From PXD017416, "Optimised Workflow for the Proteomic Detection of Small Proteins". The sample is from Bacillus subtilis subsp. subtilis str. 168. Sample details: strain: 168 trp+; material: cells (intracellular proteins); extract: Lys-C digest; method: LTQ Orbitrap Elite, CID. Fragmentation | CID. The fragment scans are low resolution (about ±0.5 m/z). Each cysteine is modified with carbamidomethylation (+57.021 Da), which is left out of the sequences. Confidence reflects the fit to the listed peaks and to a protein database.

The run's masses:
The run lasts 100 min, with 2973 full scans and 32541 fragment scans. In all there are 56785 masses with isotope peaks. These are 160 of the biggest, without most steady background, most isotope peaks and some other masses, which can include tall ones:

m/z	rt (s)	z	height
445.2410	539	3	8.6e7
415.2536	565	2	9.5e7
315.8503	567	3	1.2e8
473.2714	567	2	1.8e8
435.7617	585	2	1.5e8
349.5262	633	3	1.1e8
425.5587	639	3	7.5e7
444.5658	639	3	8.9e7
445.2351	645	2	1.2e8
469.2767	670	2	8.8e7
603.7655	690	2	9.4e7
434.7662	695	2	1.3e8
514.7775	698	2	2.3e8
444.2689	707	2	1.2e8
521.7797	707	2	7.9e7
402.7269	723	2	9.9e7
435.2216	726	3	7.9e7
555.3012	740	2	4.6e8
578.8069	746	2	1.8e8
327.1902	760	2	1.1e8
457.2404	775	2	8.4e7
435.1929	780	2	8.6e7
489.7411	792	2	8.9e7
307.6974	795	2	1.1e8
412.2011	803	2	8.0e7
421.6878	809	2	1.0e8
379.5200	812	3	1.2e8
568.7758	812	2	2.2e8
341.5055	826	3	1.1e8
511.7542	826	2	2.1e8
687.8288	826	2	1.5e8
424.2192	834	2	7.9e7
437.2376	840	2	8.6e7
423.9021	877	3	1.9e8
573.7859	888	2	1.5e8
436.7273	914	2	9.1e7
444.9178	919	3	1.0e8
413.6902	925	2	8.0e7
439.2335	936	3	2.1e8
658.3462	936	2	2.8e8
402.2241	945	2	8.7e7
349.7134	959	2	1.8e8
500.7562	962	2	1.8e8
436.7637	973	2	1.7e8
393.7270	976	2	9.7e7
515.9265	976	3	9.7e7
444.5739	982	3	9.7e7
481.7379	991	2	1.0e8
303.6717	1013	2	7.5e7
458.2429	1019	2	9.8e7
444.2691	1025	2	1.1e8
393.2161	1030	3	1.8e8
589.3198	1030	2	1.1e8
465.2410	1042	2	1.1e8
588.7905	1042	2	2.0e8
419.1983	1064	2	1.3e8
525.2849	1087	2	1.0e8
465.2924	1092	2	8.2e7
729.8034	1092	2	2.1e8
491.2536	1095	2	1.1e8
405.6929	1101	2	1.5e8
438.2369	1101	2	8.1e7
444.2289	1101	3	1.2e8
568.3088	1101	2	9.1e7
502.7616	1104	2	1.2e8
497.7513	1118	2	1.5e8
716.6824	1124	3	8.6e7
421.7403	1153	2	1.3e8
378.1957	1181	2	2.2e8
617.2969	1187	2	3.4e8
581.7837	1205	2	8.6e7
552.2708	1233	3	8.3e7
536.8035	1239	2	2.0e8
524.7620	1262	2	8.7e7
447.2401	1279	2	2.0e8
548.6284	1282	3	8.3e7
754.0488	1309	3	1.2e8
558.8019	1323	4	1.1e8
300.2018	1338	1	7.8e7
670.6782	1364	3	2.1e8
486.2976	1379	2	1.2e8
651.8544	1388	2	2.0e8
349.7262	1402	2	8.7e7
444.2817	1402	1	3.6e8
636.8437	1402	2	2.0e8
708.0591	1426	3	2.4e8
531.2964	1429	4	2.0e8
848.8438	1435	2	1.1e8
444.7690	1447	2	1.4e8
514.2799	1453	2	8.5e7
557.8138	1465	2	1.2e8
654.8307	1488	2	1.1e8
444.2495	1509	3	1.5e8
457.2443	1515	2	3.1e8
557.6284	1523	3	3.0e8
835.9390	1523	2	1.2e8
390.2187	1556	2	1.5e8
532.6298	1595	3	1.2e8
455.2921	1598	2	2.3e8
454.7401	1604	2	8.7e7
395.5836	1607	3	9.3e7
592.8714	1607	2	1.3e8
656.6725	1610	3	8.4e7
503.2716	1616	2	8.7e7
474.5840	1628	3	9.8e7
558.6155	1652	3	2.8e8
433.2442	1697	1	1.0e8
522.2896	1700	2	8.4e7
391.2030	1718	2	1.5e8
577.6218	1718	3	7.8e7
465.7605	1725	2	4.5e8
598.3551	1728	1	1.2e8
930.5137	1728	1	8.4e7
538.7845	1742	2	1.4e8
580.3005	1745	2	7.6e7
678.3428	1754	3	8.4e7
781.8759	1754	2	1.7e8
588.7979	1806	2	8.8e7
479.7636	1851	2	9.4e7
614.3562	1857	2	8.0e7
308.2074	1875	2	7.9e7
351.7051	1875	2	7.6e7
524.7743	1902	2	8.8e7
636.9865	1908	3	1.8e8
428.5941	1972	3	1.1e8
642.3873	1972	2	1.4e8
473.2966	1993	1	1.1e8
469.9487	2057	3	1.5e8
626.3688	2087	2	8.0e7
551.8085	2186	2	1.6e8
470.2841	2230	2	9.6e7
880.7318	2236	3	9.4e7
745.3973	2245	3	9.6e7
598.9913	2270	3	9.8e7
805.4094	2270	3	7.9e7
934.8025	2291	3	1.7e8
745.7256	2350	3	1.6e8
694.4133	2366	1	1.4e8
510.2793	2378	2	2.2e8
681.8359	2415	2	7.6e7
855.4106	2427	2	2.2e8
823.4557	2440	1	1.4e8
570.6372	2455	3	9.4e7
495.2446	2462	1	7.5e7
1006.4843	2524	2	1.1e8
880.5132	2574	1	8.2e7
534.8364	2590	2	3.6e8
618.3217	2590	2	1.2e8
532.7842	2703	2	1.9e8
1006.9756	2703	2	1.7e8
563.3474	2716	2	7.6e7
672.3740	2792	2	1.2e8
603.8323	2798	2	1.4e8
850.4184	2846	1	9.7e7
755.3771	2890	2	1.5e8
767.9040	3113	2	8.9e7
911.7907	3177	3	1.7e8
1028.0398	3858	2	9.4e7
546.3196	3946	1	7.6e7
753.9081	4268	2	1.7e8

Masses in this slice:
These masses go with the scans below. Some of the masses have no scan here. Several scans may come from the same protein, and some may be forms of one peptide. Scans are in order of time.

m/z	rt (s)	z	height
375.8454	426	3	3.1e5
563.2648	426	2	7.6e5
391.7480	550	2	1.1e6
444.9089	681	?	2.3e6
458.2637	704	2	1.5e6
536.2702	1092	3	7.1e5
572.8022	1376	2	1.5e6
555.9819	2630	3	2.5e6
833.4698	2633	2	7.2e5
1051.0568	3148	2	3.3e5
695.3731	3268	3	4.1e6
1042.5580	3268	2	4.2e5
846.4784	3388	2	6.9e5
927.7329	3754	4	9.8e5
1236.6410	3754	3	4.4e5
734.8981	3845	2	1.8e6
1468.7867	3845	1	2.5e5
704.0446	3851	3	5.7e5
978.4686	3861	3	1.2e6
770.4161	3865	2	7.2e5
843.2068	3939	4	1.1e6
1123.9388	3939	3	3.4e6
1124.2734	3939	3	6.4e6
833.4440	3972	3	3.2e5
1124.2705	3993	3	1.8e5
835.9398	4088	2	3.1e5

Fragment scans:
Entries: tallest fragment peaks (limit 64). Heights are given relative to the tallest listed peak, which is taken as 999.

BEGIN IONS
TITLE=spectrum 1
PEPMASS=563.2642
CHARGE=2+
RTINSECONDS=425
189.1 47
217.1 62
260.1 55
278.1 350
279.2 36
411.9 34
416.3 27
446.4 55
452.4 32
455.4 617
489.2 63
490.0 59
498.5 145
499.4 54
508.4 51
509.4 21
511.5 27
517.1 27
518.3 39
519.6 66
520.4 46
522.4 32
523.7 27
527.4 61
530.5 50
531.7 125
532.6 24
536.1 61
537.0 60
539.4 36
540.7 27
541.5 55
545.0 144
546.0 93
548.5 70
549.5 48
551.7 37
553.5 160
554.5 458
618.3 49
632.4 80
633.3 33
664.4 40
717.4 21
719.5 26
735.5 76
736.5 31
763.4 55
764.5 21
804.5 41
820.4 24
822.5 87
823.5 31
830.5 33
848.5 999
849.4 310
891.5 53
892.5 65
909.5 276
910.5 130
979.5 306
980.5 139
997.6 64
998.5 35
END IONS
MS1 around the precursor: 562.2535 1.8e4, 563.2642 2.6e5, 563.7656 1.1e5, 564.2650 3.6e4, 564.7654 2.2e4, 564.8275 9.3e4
Best hit: SESSARTEMK
Conf.: almost certain
Identified fragments: b8+ (848.5) | y8++ (455.4) | parent-H2O++ (554.5) | y2+ (278.1) | b8+ isotope (849.4) | b9+ (979.5) | y8+ (909.5) | b9+ isotope (980.5) | y8+ isotope (910.5) | y7+ (822.5) | y6+ (735.5) | y8-NH3+ (892.5) | b2+ (217.1) | y8-H2O+ (891.5) | y4+ (508.4) | b6+ (618.3) | a2+ (189.1) | y7-H2O+ (804.5) | y5+ (664.4) | b8-H2O+ (830.5) | y7+ isotope (823.5) | y6+ isotope (736.5) | b7+ (719.5) | a8+ (820.4) | y6-H2O+ (717.4) | y4+ isotope (509.4)

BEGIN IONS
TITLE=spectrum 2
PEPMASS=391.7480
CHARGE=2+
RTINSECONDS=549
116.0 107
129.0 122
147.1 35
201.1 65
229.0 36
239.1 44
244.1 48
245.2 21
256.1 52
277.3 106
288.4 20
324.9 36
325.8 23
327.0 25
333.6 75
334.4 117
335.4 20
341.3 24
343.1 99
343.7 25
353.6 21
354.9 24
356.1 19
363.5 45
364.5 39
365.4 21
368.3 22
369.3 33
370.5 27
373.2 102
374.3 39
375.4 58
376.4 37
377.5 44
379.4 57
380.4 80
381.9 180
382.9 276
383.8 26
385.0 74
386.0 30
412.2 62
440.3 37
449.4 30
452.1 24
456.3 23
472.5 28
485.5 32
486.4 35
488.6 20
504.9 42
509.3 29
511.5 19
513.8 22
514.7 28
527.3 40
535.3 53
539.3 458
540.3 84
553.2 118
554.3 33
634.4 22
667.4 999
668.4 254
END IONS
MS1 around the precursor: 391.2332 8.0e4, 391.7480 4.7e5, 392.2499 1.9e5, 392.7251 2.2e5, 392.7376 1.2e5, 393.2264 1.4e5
Best hit: VRPSVKP
Conf.: highly likely
Identified fragments: b6+ (667.4) | b5+ (539.3) | parent-H2O++ (382.9) | b6+ isotope (668.4) | b6++ (334.4) | y1+ (116.0) | y3+ (343.1) | b5+ isotope (540.3) | b2+ (256.1) | y2+ (244.1) | b2-NH3+ (239.1) | y5+ (527.3) | b4+ (440.3) | y5-H2O+ (509.3)

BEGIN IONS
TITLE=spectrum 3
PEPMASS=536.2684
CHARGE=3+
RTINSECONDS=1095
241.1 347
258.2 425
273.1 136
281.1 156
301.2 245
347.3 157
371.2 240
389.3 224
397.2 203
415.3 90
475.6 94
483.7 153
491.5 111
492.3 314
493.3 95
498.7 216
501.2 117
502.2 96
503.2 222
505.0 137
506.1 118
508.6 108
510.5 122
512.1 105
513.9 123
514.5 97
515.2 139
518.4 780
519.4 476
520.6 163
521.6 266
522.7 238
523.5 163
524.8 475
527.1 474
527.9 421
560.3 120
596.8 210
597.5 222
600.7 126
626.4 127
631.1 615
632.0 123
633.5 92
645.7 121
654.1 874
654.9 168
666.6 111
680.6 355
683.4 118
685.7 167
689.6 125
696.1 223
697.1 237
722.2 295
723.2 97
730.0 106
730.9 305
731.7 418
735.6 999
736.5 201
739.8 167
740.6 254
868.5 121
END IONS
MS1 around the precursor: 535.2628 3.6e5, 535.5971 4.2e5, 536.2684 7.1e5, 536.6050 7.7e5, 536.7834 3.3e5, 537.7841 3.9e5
Best hit: HYNPNLSYRDVTK
Conf.: almost certain
Identified fragments: y12++ (735.6) | y11++ (654.1) | b10++ (631.1) | b11++ (680.6) | b12++ (730.9) | b2+ (301.2) | y10++ (596.8) | y3+ (347.3) | a2+ (273.1) | b5+ (626.4) | y7+ (868.5) | y8++ (491.5) | b4+ (512.1) | b3+ (415.3)

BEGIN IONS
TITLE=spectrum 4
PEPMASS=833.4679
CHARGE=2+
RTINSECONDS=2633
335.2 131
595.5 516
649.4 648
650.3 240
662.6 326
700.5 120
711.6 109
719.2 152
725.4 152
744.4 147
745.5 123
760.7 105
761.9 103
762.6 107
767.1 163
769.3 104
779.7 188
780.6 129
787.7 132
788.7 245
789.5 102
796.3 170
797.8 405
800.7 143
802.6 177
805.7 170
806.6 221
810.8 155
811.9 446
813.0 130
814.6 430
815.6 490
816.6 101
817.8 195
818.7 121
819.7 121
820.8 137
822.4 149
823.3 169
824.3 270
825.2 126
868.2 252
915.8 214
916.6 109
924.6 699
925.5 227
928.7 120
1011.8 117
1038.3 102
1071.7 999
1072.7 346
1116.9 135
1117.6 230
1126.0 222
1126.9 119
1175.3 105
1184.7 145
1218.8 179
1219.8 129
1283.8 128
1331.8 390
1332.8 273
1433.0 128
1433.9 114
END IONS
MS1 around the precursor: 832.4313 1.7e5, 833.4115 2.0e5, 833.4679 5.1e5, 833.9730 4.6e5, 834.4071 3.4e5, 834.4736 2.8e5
Best hit: IGIVVGRFNDFITSK
Conf.: almost certain
Identified fragments: b10+ (1071.7) | y5+ (595.5) | b12+ (1331.8) | b10+ isotope (1072.7) | b12+ isotope (1332.8) | b11+ (1218.8) | y10+ (1184.7) | y3+ (335.2) | b11+ isotope (1219.8) | b13+ (1433.0) | y11+ (1283.8) | b13+ isotope (1433.9)

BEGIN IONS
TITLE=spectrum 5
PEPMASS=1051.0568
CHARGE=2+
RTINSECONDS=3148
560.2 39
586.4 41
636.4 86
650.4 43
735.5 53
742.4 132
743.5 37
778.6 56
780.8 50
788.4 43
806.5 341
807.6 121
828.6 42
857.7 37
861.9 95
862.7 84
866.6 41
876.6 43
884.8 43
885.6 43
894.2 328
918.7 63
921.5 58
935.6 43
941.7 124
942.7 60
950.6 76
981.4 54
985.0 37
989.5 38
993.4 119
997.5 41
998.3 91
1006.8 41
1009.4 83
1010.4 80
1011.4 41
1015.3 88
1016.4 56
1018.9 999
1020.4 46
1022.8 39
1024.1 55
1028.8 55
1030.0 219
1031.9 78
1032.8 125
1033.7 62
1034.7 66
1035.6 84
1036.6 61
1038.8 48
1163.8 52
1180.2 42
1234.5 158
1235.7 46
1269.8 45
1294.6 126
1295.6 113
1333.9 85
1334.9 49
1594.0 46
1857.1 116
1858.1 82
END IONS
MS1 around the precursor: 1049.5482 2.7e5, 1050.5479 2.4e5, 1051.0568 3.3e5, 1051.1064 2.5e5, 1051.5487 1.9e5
Best hit: ISLPENLVAELDGVAM(ox)REK isolated at M+1
Conf.: almost certain
Identified fragments: y7+ (806.5) | y16++ (894.2) | y11+ (1234.5) | b12+ (1294.6) | y17-H2O++ (941.7) | y7+ isotope (807.6) | b12+ isotope (1295.6) | b6-H2O+ (636.4) | y12+ or b13-H2O+ (1333.9) | y17++ (950.6) | y9+ (1034.7) | y8+ (921.5) | y10+ (1163.8) | y14++ (780.8) | y11+ isotope (1235.7) | y7-H2O+ (788.4) | y5+ (650.4) | b8+ (866.6)

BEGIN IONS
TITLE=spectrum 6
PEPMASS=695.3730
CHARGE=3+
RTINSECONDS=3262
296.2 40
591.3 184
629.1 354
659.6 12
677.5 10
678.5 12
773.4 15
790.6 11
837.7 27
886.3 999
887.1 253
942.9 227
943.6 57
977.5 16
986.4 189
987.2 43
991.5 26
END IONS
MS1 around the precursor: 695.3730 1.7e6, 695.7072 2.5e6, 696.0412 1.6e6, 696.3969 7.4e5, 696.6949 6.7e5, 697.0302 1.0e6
Best hit: ISLPENLVAELDGVAMREK
Conf.: highly likely
Identified fragments: y16++ (886.3) | y17+++ (629.1) | y17++ (942.9) | y18++ (986.4) | y16+++ (591.3) | b3-H2O+ (296.2) | y15++ (837.7)

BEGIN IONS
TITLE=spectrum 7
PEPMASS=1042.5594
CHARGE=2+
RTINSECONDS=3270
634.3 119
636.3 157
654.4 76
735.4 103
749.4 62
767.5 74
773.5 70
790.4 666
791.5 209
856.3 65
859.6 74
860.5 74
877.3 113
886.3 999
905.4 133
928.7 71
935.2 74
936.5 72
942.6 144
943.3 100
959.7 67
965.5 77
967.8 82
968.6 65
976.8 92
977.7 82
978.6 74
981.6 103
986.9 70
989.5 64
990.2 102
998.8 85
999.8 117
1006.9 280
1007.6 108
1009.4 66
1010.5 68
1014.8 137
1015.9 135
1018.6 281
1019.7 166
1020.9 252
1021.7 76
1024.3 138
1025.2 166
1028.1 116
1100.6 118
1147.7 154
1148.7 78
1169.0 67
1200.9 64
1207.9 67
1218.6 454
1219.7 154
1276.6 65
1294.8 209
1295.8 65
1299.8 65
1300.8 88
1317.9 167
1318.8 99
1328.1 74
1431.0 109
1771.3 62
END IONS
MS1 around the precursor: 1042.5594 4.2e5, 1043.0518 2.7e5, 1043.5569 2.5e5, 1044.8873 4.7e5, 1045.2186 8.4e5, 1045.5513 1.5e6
Best hit: ISLPENLVAELDGVAMREK
Conf.: almost certain
Identified fragments: y16++ (886.3) | y7+ (790.4) | y11+ (1218.6) | y9+ (1018.6) | b12+ (1294.8) | y7+ isotope (791.5) | y12+ (1317.9) | y9+ isotope (1019.7) | b6-H2O+ (636.3) | y10+ (1147.7) | y11+ isotope (1219.7) | y17++ (942.6) | y8+ (905.4) | y5+ (634.3) | y13+ (1431.0) | y12+ isotope (1318.8) | y10+ isotope (1148.7) | b6+ (654.4) | b7+ (767.5) | y7-NH3+ (773.5) | b12+ isotope (1295.8) | y12-H2O+ (1299.8) | b7-H2O+ (749.4)

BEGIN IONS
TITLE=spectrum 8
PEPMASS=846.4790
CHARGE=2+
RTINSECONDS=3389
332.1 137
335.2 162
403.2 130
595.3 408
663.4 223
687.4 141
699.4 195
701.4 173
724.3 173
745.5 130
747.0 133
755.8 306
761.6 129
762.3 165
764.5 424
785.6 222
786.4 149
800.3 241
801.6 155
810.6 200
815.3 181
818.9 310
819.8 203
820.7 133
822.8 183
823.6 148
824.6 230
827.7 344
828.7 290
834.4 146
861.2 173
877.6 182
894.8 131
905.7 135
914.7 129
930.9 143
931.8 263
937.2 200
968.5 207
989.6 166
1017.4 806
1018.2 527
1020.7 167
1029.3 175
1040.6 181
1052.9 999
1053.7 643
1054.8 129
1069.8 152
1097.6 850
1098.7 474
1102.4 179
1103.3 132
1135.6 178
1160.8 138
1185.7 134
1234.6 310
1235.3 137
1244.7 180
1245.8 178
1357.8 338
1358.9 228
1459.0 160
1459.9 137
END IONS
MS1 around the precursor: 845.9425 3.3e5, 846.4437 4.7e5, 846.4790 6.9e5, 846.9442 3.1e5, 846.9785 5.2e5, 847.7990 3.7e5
Best hit: unidentified

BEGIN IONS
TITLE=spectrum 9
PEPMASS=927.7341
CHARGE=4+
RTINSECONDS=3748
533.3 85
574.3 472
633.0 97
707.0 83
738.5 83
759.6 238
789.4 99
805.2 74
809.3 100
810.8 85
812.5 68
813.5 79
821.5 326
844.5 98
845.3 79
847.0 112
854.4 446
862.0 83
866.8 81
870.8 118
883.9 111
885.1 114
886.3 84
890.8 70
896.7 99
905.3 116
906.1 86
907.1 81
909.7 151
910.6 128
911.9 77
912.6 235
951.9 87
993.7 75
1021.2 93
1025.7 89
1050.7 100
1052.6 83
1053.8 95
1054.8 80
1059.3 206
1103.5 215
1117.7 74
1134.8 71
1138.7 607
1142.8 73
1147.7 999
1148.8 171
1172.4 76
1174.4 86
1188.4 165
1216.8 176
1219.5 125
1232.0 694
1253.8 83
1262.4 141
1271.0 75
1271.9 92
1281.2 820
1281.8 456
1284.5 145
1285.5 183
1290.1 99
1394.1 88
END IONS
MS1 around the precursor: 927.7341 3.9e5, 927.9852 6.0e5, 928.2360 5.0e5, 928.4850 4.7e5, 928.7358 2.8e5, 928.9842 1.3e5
Best hit: LLSGAEDALLRHGVDTNDIDVAWVPGAFEIPFAAK
Conf.: highly likely
Identified fragments: y11+ (1147.7) | b24++ (1281.2) | b23++ (1232.0) | y21++ or b22++ (1138.7) | y11++ (574.3) | b24+++ (854.4) | b23+++ (821.5) | b21++ (1103.5) | y24++ (1285.5) | y23++ (1216.8) | y11+ isotope (1148.8) | y10+ (1050.7) | b20++ (1053.8) | b27++ (1394.1) | y5+ (533.3) | y9+ (993.7)

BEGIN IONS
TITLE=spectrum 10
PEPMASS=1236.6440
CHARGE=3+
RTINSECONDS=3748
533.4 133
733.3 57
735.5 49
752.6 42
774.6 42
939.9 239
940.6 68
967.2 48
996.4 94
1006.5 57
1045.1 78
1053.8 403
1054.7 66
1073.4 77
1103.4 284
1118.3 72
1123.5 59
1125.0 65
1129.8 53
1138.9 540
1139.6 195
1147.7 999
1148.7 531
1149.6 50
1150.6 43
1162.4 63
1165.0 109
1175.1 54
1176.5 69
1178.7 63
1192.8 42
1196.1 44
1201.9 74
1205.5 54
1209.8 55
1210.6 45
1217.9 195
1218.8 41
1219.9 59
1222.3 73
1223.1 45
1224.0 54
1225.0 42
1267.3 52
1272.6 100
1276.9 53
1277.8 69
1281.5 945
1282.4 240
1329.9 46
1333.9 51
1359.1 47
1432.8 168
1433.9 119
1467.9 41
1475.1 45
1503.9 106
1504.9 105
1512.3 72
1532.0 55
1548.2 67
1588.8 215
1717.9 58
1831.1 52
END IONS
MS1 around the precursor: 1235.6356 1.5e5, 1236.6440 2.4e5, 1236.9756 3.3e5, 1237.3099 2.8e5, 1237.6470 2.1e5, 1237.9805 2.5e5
The same neutral mass as scan 9, at another charge and at about the same time. Shared peaks include scan 9's b20++, b21++, b24++, y5+ and y11+.
Best hit: LLSGAEDALLRHGVDTNDIDVAWVPGAFEIPFAAK
Conf.: highly likely
Identified fragments: y11+ (1147.7) | b24++ (1281.5) | y21++ or b22++ (1138.9) | y11+ isotope (1148.7) | b20++ (1053.8) | b21++ (1103.4) | b18++ (939.9) | b30++ (1588.8) | b11+ (1139.6) | y13+ or b14+ (1432.8) | y5+ (533.4) | y14+ (1503.9) | y14+ isotope (1504.9) | b24-H2O++ or b24-NH3++ (1272.6) | b19++ (996.4) | y16+ (1717.9) | b29++ (1532.0) | y17+ (1831.1) | b13+ (1333.9) | b25++ (1329.9) | y14++ (752.6) | b15++ (774.6)

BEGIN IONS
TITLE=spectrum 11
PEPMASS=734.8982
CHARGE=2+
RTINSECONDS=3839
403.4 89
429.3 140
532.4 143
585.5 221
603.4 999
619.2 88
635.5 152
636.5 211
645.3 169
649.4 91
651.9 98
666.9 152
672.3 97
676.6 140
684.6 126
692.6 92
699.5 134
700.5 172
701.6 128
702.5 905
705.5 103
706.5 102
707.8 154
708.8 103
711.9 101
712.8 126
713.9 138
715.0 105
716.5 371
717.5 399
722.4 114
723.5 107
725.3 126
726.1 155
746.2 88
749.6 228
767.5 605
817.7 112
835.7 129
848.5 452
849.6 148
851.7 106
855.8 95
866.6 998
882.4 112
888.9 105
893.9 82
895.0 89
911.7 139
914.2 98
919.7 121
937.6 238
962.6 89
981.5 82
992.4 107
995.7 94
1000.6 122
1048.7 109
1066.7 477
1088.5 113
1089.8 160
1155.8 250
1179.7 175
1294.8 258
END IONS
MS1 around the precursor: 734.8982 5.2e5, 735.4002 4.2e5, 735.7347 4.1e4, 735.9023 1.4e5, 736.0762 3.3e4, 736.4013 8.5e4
Compared with scan 7, the neutral mass is about 615.32 Da lighter. Shared peaks include scan 7's b7+ and b12+. Moved by the same mass: scan 7's y9+ to 403.4 (y4+ here), y10+ to 532.4 (y5+ here), y11+ to 603.4 (y6+ here), y12+ to 702.5 (y7+ here).
Best hit: ISLPENLVAELDGV
Conf.: almost certain
Identified fragments: y6+ (603.4) | b8+ (866.6) | y7+ (702.5) | b7+ (767.5) | b10+ (1066.7) | b8-H2O+ (848.5) | b12+ (1294.8) | y11+ (1155.8) | b9+ (937.6) | b6-H2O+ (636.5) | b11+ (1179.7) | parent-H2O++ (726.1) | y5+ (532.4) | b9-H2O+ (919.7) | b10-H2O+ (1048.7) | y4+ (403.4)

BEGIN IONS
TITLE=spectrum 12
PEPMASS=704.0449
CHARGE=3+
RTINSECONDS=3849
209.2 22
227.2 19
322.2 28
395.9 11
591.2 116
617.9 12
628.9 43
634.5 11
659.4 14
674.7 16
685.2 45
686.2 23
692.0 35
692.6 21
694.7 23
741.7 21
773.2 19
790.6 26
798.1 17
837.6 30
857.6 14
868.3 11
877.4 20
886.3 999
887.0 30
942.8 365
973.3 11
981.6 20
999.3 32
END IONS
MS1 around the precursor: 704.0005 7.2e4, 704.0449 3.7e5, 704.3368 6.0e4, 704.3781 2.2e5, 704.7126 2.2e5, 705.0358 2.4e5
Best hit: (+26)-ISLPENLVAELDGVAMREK
Conf.: less likely
Identified fragments: y16++ (886.3) | y17++ (942.8) | y16+++ (591.2) | y17+++ (628.9) | y15++ (837.6) | b3-H2O+ (322.2) | y7+ (790.6) | b2-H2O+ (209.2) | b2+ (227.2)

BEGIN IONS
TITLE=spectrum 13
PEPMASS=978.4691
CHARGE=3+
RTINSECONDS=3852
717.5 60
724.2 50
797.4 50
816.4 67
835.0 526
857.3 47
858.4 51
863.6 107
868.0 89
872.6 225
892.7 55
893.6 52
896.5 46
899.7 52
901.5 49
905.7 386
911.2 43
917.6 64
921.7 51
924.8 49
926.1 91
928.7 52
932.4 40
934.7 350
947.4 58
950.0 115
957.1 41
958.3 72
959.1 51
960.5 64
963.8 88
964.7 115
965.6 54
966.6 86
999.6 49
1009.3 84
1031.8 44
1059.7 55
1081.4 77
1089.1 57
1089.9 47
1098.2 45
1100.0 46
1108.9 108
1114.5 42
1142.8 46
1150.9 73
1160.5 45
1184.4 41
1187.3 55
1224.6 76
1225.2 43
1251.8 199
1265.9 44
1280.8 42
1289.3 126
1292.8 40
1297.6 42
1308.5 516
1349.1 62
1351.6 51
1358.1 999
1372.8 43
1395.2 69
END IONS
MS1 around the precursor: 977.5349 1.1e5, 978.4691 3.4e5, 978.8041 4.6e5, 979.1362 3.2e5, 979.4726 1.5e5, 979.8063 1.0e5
Best hit: INLNISSEAHFAECEAETTVERLVSGG
Conf.: highly likely
Identified fragments: b24++ (1358.1) | b22+++ (835.0) | b23++ (1308.5) | b24+++ (905.7) | b25+++ (934.7) | b23+++ (872.6) | b22++ (1251.8) | b20++ (1108.9) | b18++ (1009.3) | y8+ (816.4) | y9+ (917.6) | y7+ (717.5) | b12+ (1297.6)

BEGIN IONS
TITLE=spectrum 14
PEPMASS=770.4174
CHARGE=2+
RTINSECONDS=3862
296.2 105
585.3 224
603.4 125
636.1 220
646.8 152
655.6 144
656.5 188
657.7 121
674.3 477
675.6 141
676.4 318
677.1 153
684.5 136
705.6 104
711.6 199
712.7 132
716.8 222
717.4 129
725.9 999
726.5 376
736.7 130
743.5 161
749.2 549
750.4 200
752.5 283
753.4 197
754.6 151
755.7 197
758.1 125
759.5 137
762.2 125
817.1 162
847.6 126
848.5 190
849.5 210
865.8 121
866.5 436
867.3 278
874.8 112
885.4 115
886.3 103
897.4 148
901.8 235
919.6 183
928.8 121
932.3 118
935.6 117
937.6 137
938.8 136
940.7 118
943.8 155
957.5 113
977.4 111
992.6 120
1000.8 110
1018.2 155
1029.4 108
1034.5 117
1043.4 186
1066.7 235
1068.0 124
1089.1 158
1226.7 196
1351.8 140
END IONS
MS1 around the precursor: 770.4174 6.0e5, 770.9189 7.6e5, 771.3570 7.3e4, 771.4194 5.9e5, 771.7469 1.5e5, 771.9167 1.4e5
Compared with scan 11, this peptide measures about 71.04 Da heavier. Recurring here: that scan's b8+, b9+ and b10+. Moved by the same mass: that scan's y5+ to 603.4 (y6+ here), y6+ to 674.3 (y7+ here), y11+ to 1226.7 (y12+ here).
Best hit: ISLPENLVAELDGVA
Conf.: almost certain
Identified fragments: y7+ (674.3) | b8+ (866.5) | b8+ isotope (867.3) | b10+ (1066.7) | y6-H2O+ (585.3) | b8-NH3+ (849.5) | y12+ (1226.7) | b8-H2O+ (848.5) | b9-H2O+ (919.6) | b13+ (1351.8) | b9+ (937.6) | y6+ (603.4) | b3-H2O+ (296.2)

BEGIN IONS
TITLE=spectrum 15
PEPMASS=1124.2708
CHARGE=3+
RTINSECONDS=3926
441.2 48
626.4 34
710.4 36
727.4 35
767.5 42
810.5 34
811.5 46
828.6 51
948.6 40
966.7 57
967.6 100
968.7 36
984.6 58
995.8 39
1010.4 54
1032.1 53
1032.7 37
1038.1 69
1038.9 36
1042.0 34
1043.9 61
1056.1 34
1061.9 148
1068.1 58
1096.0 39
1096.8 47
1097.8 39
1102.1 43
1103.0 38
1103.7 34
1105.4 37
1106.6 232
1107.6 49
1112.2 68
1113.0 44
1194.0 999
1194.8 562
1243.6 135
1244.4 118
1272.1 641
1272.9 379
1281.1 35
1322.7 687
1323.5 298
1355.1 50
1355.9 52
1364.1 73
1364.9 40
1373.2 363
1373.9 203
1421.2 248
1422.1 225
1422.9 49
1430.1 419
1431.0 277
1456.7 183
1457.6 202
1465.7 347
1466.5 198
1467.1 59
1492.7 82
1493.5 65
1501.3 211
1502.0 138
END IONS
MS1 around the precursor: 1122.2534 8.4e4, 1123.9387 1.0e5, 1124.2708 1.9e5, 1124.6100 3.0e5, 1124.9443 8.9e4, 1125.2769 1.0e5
Best hit: GIAQAANTTGVPVIFGIVTTENIEQ(deam)AIERAGTK
Conf.: less likely
Alternatives: GIAQAANTTGVPVIFGIVTTEN(deam)IEQAIERAGTK [less likely]
Identified fragments for the leading candidate: y22++ (1194.0) | y25++ (1322.7) | y24++ (1272.1) | y27++ (1430.1) | y26++ (1373.2) | y28++ (1465.7) | y27-H2O++ (1421.2) | y29++ (1501.3) | y28-H2O++ (1456.7) | y31-H2O+++ or y31-NH3+++ (1061.9) | y23++ (1243.6) | b11-NH3+ (967.6) | y29-H2O++ or y29-NH3++ (1492.7) | b11+ (984.6) | b27++ (1355.9) | b5+ (441.2) | b11-NH3+ isotope (968.7) | b8-NH3+ (710.4) | b8+ (727.4) | y10+ (1103.7) | b7+ (626.4)

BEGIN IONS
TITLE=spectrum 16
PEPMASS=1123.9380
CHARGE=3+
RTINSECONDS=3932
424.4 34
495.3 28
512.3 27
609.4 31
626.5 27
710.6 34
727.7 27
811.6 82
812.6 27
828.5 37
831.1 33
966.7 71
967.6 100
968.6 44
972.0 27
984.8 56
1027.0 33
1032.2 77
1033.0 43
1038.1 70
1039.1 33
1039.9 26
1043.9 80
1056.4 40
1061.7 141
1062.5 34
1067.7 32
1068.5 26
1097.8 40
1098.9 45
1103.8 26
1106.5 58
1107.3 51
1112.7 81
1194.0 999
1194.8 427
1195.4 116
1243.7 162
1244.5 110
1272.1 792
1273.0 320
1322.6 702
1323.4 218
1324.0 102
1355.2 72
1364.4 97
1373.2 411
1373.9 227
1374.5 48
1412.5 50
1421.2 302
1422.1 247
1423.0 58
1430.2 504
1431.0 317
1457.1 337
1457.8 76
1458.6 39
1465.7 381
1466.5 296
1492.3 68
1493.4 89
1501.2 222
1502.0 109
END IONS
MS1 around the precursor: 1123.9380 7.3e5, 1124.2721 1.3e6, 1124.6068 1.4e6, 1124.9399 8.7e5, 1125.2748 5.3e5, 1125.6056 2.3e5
Best hit: GIAQAANTTGVPVIFGIVTTENIEQAIERAGTK
Conf.: highly likely
Identified fragments: y22++ (1194.0) | y24++ (1272.1) | y25++ (1322.6) | y27++ (1430.2) | y26++ (1373.2) | y28++ (1465.7) | y29++ (1501.2) | y23++ (1243.7) | b11-NH3+ (967.6) | b9-NH3+ (811.6) | b27++ (1355.2) | b11-NH3+ isotope (968.6) | y15++ (831.1) | b6-NH3+ (495.3) | b7+ (626.5) | b6+ (512.3) | b9-NH3+ isotope (812.6)

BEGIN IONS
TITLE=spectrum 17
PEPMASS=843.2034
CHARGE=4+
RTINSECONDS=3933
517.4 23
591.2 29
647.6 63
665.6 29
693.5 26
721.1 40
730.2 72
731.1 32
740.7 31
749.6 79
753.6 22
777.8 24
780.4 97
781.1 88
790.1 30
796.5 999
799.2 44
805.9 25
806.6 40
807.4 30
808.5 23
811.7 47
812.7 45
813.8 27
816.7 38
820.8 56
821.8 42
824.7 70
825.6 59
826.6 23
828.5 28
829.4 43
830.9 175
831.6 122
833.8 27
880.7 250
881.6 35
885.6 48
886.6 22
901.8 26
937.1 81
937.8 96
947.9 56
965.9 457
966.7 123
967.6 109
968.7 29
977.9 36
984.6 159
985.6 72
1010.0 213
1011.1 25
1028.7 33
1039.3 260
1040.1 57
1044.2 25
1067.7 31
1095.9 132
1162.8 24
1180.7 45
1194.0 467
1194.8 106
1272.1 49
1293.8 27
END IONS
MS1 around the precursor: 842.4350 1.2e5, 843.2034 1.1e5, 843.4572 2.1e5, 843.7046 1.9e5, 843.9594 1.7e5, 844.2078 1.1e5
Best hit: GIAQAANTTGVPVIFGIVTTENIEQAIERAGTK
Conf.: highly likely
Identified fragments: y22+++ (796.5) | y22++ (1194.0) | y18++ (965.9) | y19++ (1039.3) | y16++ (880.7) | y15++ (830.9) | b11+ (984.6) | y20++ (1095.9) | y14++ (780.4) | y17++ (937.1) | b11+ isotope (985.6) | b10+ (885.6) | b13+ (1180.7) | b14+ (1293.8) | b10+ isotope (886.6)

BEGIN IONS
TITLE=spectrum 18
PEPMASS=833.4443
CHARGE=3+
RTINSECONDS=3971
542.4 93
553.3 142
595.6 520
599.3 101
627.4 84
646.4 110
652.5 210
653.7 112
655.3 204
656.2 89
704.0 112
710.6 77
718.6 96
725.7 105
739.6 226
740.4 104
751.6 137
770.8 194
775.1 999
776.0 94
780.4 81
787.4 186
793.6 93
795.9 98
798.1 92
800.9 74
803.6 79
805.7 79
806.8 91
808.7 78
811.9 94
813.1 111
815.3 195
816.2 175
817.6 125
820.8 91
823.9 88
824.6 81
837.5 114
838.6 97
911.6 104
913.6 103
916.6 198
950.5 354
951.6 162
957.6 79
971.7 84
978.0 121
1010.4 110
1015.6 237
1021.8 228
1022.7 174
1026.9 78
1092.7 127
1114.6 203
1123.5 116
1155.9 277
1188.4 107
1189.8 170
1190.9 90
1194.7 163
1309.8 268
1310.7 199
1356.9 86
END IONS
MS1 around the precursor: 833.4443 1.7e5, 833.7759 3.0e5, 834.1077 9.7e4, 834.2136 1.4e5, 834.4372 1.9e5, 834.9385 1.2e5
Best hit: IVWHFDDPLADPAAIPLYFVAK
Conf.: almost certain
Identified fragments: b14++ (775.1) | y11++ (595.6) | y8+ (950.5) | b11+ (1309.8) | y9+ (1021.8) | b13++ (739.6) | b11++ (655.3) | b11+ isotope (1310.7) | y9+ isotope (1022.7) | y11+ (1189.8) | b10+ (1194.7) | y8+ isotope (951.6) | y10+ (1092.7) | b9+ (1123.5) | y7+ (837.5) | b12++ (704.0) | y15++ (793.6) | y11+ isotope (1190.9) | y5+ (627.4)

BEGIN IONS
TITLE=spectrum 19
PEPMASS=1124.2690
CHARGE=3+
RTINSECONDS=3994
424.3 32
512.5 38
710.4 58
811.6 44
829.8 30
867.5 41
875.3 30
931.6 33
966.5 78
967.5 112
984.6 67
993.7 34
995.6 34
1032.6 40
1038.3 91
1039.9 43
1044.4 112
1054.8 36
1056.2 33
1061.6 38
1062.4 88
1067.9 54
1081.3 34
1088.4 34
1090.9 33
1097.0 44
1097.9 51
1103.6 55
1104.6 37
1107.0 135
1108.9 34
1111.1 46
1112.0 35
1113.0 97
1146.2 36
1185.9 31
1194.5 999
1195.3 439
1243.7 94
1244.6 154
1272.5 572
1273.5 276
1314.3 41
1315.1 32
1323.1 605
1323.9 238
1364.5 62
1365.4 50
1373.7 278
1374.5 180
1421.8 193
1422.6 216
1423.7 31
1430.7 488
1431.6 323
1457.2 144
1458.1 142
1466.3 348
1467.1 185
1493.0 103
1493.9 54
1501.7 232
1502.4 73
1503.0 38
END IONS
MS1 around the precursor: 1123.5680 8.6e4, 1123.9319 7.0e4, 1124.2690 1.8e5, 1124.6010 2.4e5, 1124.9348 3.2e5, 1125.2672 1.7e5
Compared with scan 16, the neutral mass is about 0.99 Da heavier. The peaks in common include scan 16's b6+, y22++, y23++, y24++, y25++, y26++, y27++ and y29++.
Best hit: GIAQAANTTGVPVIFGIVTTENIEQ(deam)AIERAGTK
Conf.: about even
Alternatives: GIAQAANTTGVPVIFGIVTTEN(deam)IEQAIERAGTK [less likely]
Identified fragments for the leading candidate: y22++ (1194.5) | y25++ (1323.1) | y24++ (1272.5) | y27++ (1430.7) | y28++ (1466.3) | y26++ (1373.7) | y29++ (1501.7) | y28-H2O++ or y28-NH3++ (1457.2) | b11-NH3+ (967.5) | y23++ (1243.7) | b11+ (984.6) | y10+ (1103.6) | b6+ (512.5) | y10+ isotope (1104.6) | b5-NH3+ (424.3)

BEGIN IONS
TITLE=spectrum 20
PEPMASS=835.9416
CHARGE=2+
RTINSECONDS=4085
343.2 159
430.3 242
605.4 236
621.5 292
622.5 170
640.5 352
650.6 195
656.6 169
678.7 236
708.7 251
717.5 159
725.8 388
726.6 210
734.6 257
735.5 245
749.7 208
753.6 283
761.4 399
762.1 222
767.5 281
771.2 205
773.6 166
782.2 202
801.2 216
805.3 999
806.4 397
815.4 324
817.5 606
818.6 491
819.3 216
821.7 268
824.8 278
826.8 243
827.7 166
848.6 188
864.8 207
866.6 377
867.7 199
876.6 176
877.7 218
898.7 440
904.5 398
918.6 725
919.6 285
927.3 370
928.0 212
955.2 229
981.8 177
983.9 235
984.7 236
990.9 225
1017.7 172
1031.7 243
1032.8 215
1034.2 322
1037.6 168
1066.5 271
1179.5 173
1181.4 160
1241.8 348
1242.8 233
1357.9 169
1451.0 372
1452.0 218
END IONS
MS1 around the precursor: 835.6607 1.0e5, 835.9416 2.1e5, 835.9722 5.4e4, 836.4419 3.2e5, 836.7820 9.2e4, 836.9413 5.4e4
Against scan 14, this peptide measures about 131.05 Da heavier. Shared peaks include scan 14's b8+ and b10+. Shifted by that mass: that scan's y6+ to 734.6 (y7+ here), y7+ to 805.3 (y8+ here), y12+ to 1357.9 (y13+ here).
Best hit: ISLPENLVAELDGVAM
Conf.: almost certain
Identified fragments: y8+ (805.3) | y9+ (904.5) | y8+ isotope (806.4) | b8+ (866.6) | b14+ (1451.0) | b7+ (767.5) | b10+ (1066.5) | y7+ (734.6) | parent-H2O++ (826.8) | y6+ (605.4) | b14+ isotope (1452.0) | b8+ isotope (867.7) | b8-H2O+ (848.6) | y10+ (1017.7) | y13+ (1357.9)

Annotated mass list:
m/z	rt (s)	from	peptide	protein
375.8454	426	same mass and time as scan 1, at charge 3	SESSARTEMK	ndoAI
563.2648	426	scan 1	SESSARTEMK	ndoAI
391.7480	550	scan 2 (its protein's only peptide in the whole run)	VRPSVKP	rpmJ (rests on one peptide)
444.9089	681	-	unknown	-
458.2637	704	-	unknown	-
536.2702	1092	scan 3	HYNPNLSYRDVTK	asnB
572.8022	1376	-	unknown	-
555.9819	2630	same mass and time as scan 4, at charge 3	IGIVVGRFNDFITSK	ribH
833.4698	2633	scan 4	IGIVVGRFNDFITSK	ribH
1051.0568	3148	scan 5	ISLPENLVAELDGVAM(ox)REK isolated at M+1	ndoAI
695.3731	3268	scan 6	ISLPENLVAELDGVAMREK	ndoAI
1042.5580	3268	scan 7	ISLPENLVAELDGVAMREK	ndoAI
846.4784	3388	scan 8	unknown	-
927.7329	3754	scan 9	LLSGAEDALLRHGVDTNDIDVAWVPGAFEIPFAAK	ribH
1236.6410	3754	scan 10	LLSGAEDALLRHGVDTNDIDVAWVPGAFEIPFAAK	ribH
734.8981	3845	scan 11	ISLPENLVAELDGV	ndoAI
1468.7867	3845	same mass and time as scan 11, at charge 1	ISLPENLVAELDGV	ndoAI
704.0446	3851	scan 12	(+26)-ISLPENLVAELDGVAMREK (only a guess)	ndoAI, if the peptide is right
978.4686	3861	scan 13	INLNISSEAHFAECEAETTVERLVSGG	ndoAI
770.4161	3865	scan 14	ISLPENLVAELDGVA	ndoAI
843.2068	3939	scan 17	GIAQAANTTGVPVIFGIVTTENIEQAIERAGTK	ribH
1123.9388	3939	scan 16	GIAQAANTTGVPVIFGIVTTENIEQAIERAGTK	ribH
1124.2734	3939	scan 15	GIAQAANTTGVPVIFGIVTTENIEQ(deam)AIERAGTK (only a guess)	ribH, if the peptide is right
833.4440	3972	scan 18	IVWHFDDPLADPAAIPLYFVAK	asnB
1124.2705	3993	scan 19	GIAQAANTTGVPVIFGIVTTENIEQ(deam)AIERAGTK (uncertain)	ribH, if the peptide is right
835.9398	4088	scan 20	ISLPENLVAELDGVAM	ndoAI

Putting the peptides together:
- Scans 1, 5, 6, 7, 11, 13, 14 and 20: 6 peptides of Antitoxin EndoAI (ndoAI, P96621). These scans cover residues 2-30 and 67-93 of its 93 residues. Scan 12 may belong here too.
- Scans 3 and 18: 2 peptides of Asparagine synthetase [glutamine-hydrolyzing] 1 (asnB, P54420). These scans cover residues 329-350 and 441-453 of its 632 residues.
- Scans 4, 9, 10, 16 and 17: 3 peptides of 6,7-dimethyl-8-ribityllumazine synthase (ribH, P11998). These scans cover residues 15-64 and 99-131 of its 154 residues. Scans 15 and 19 may belong here too.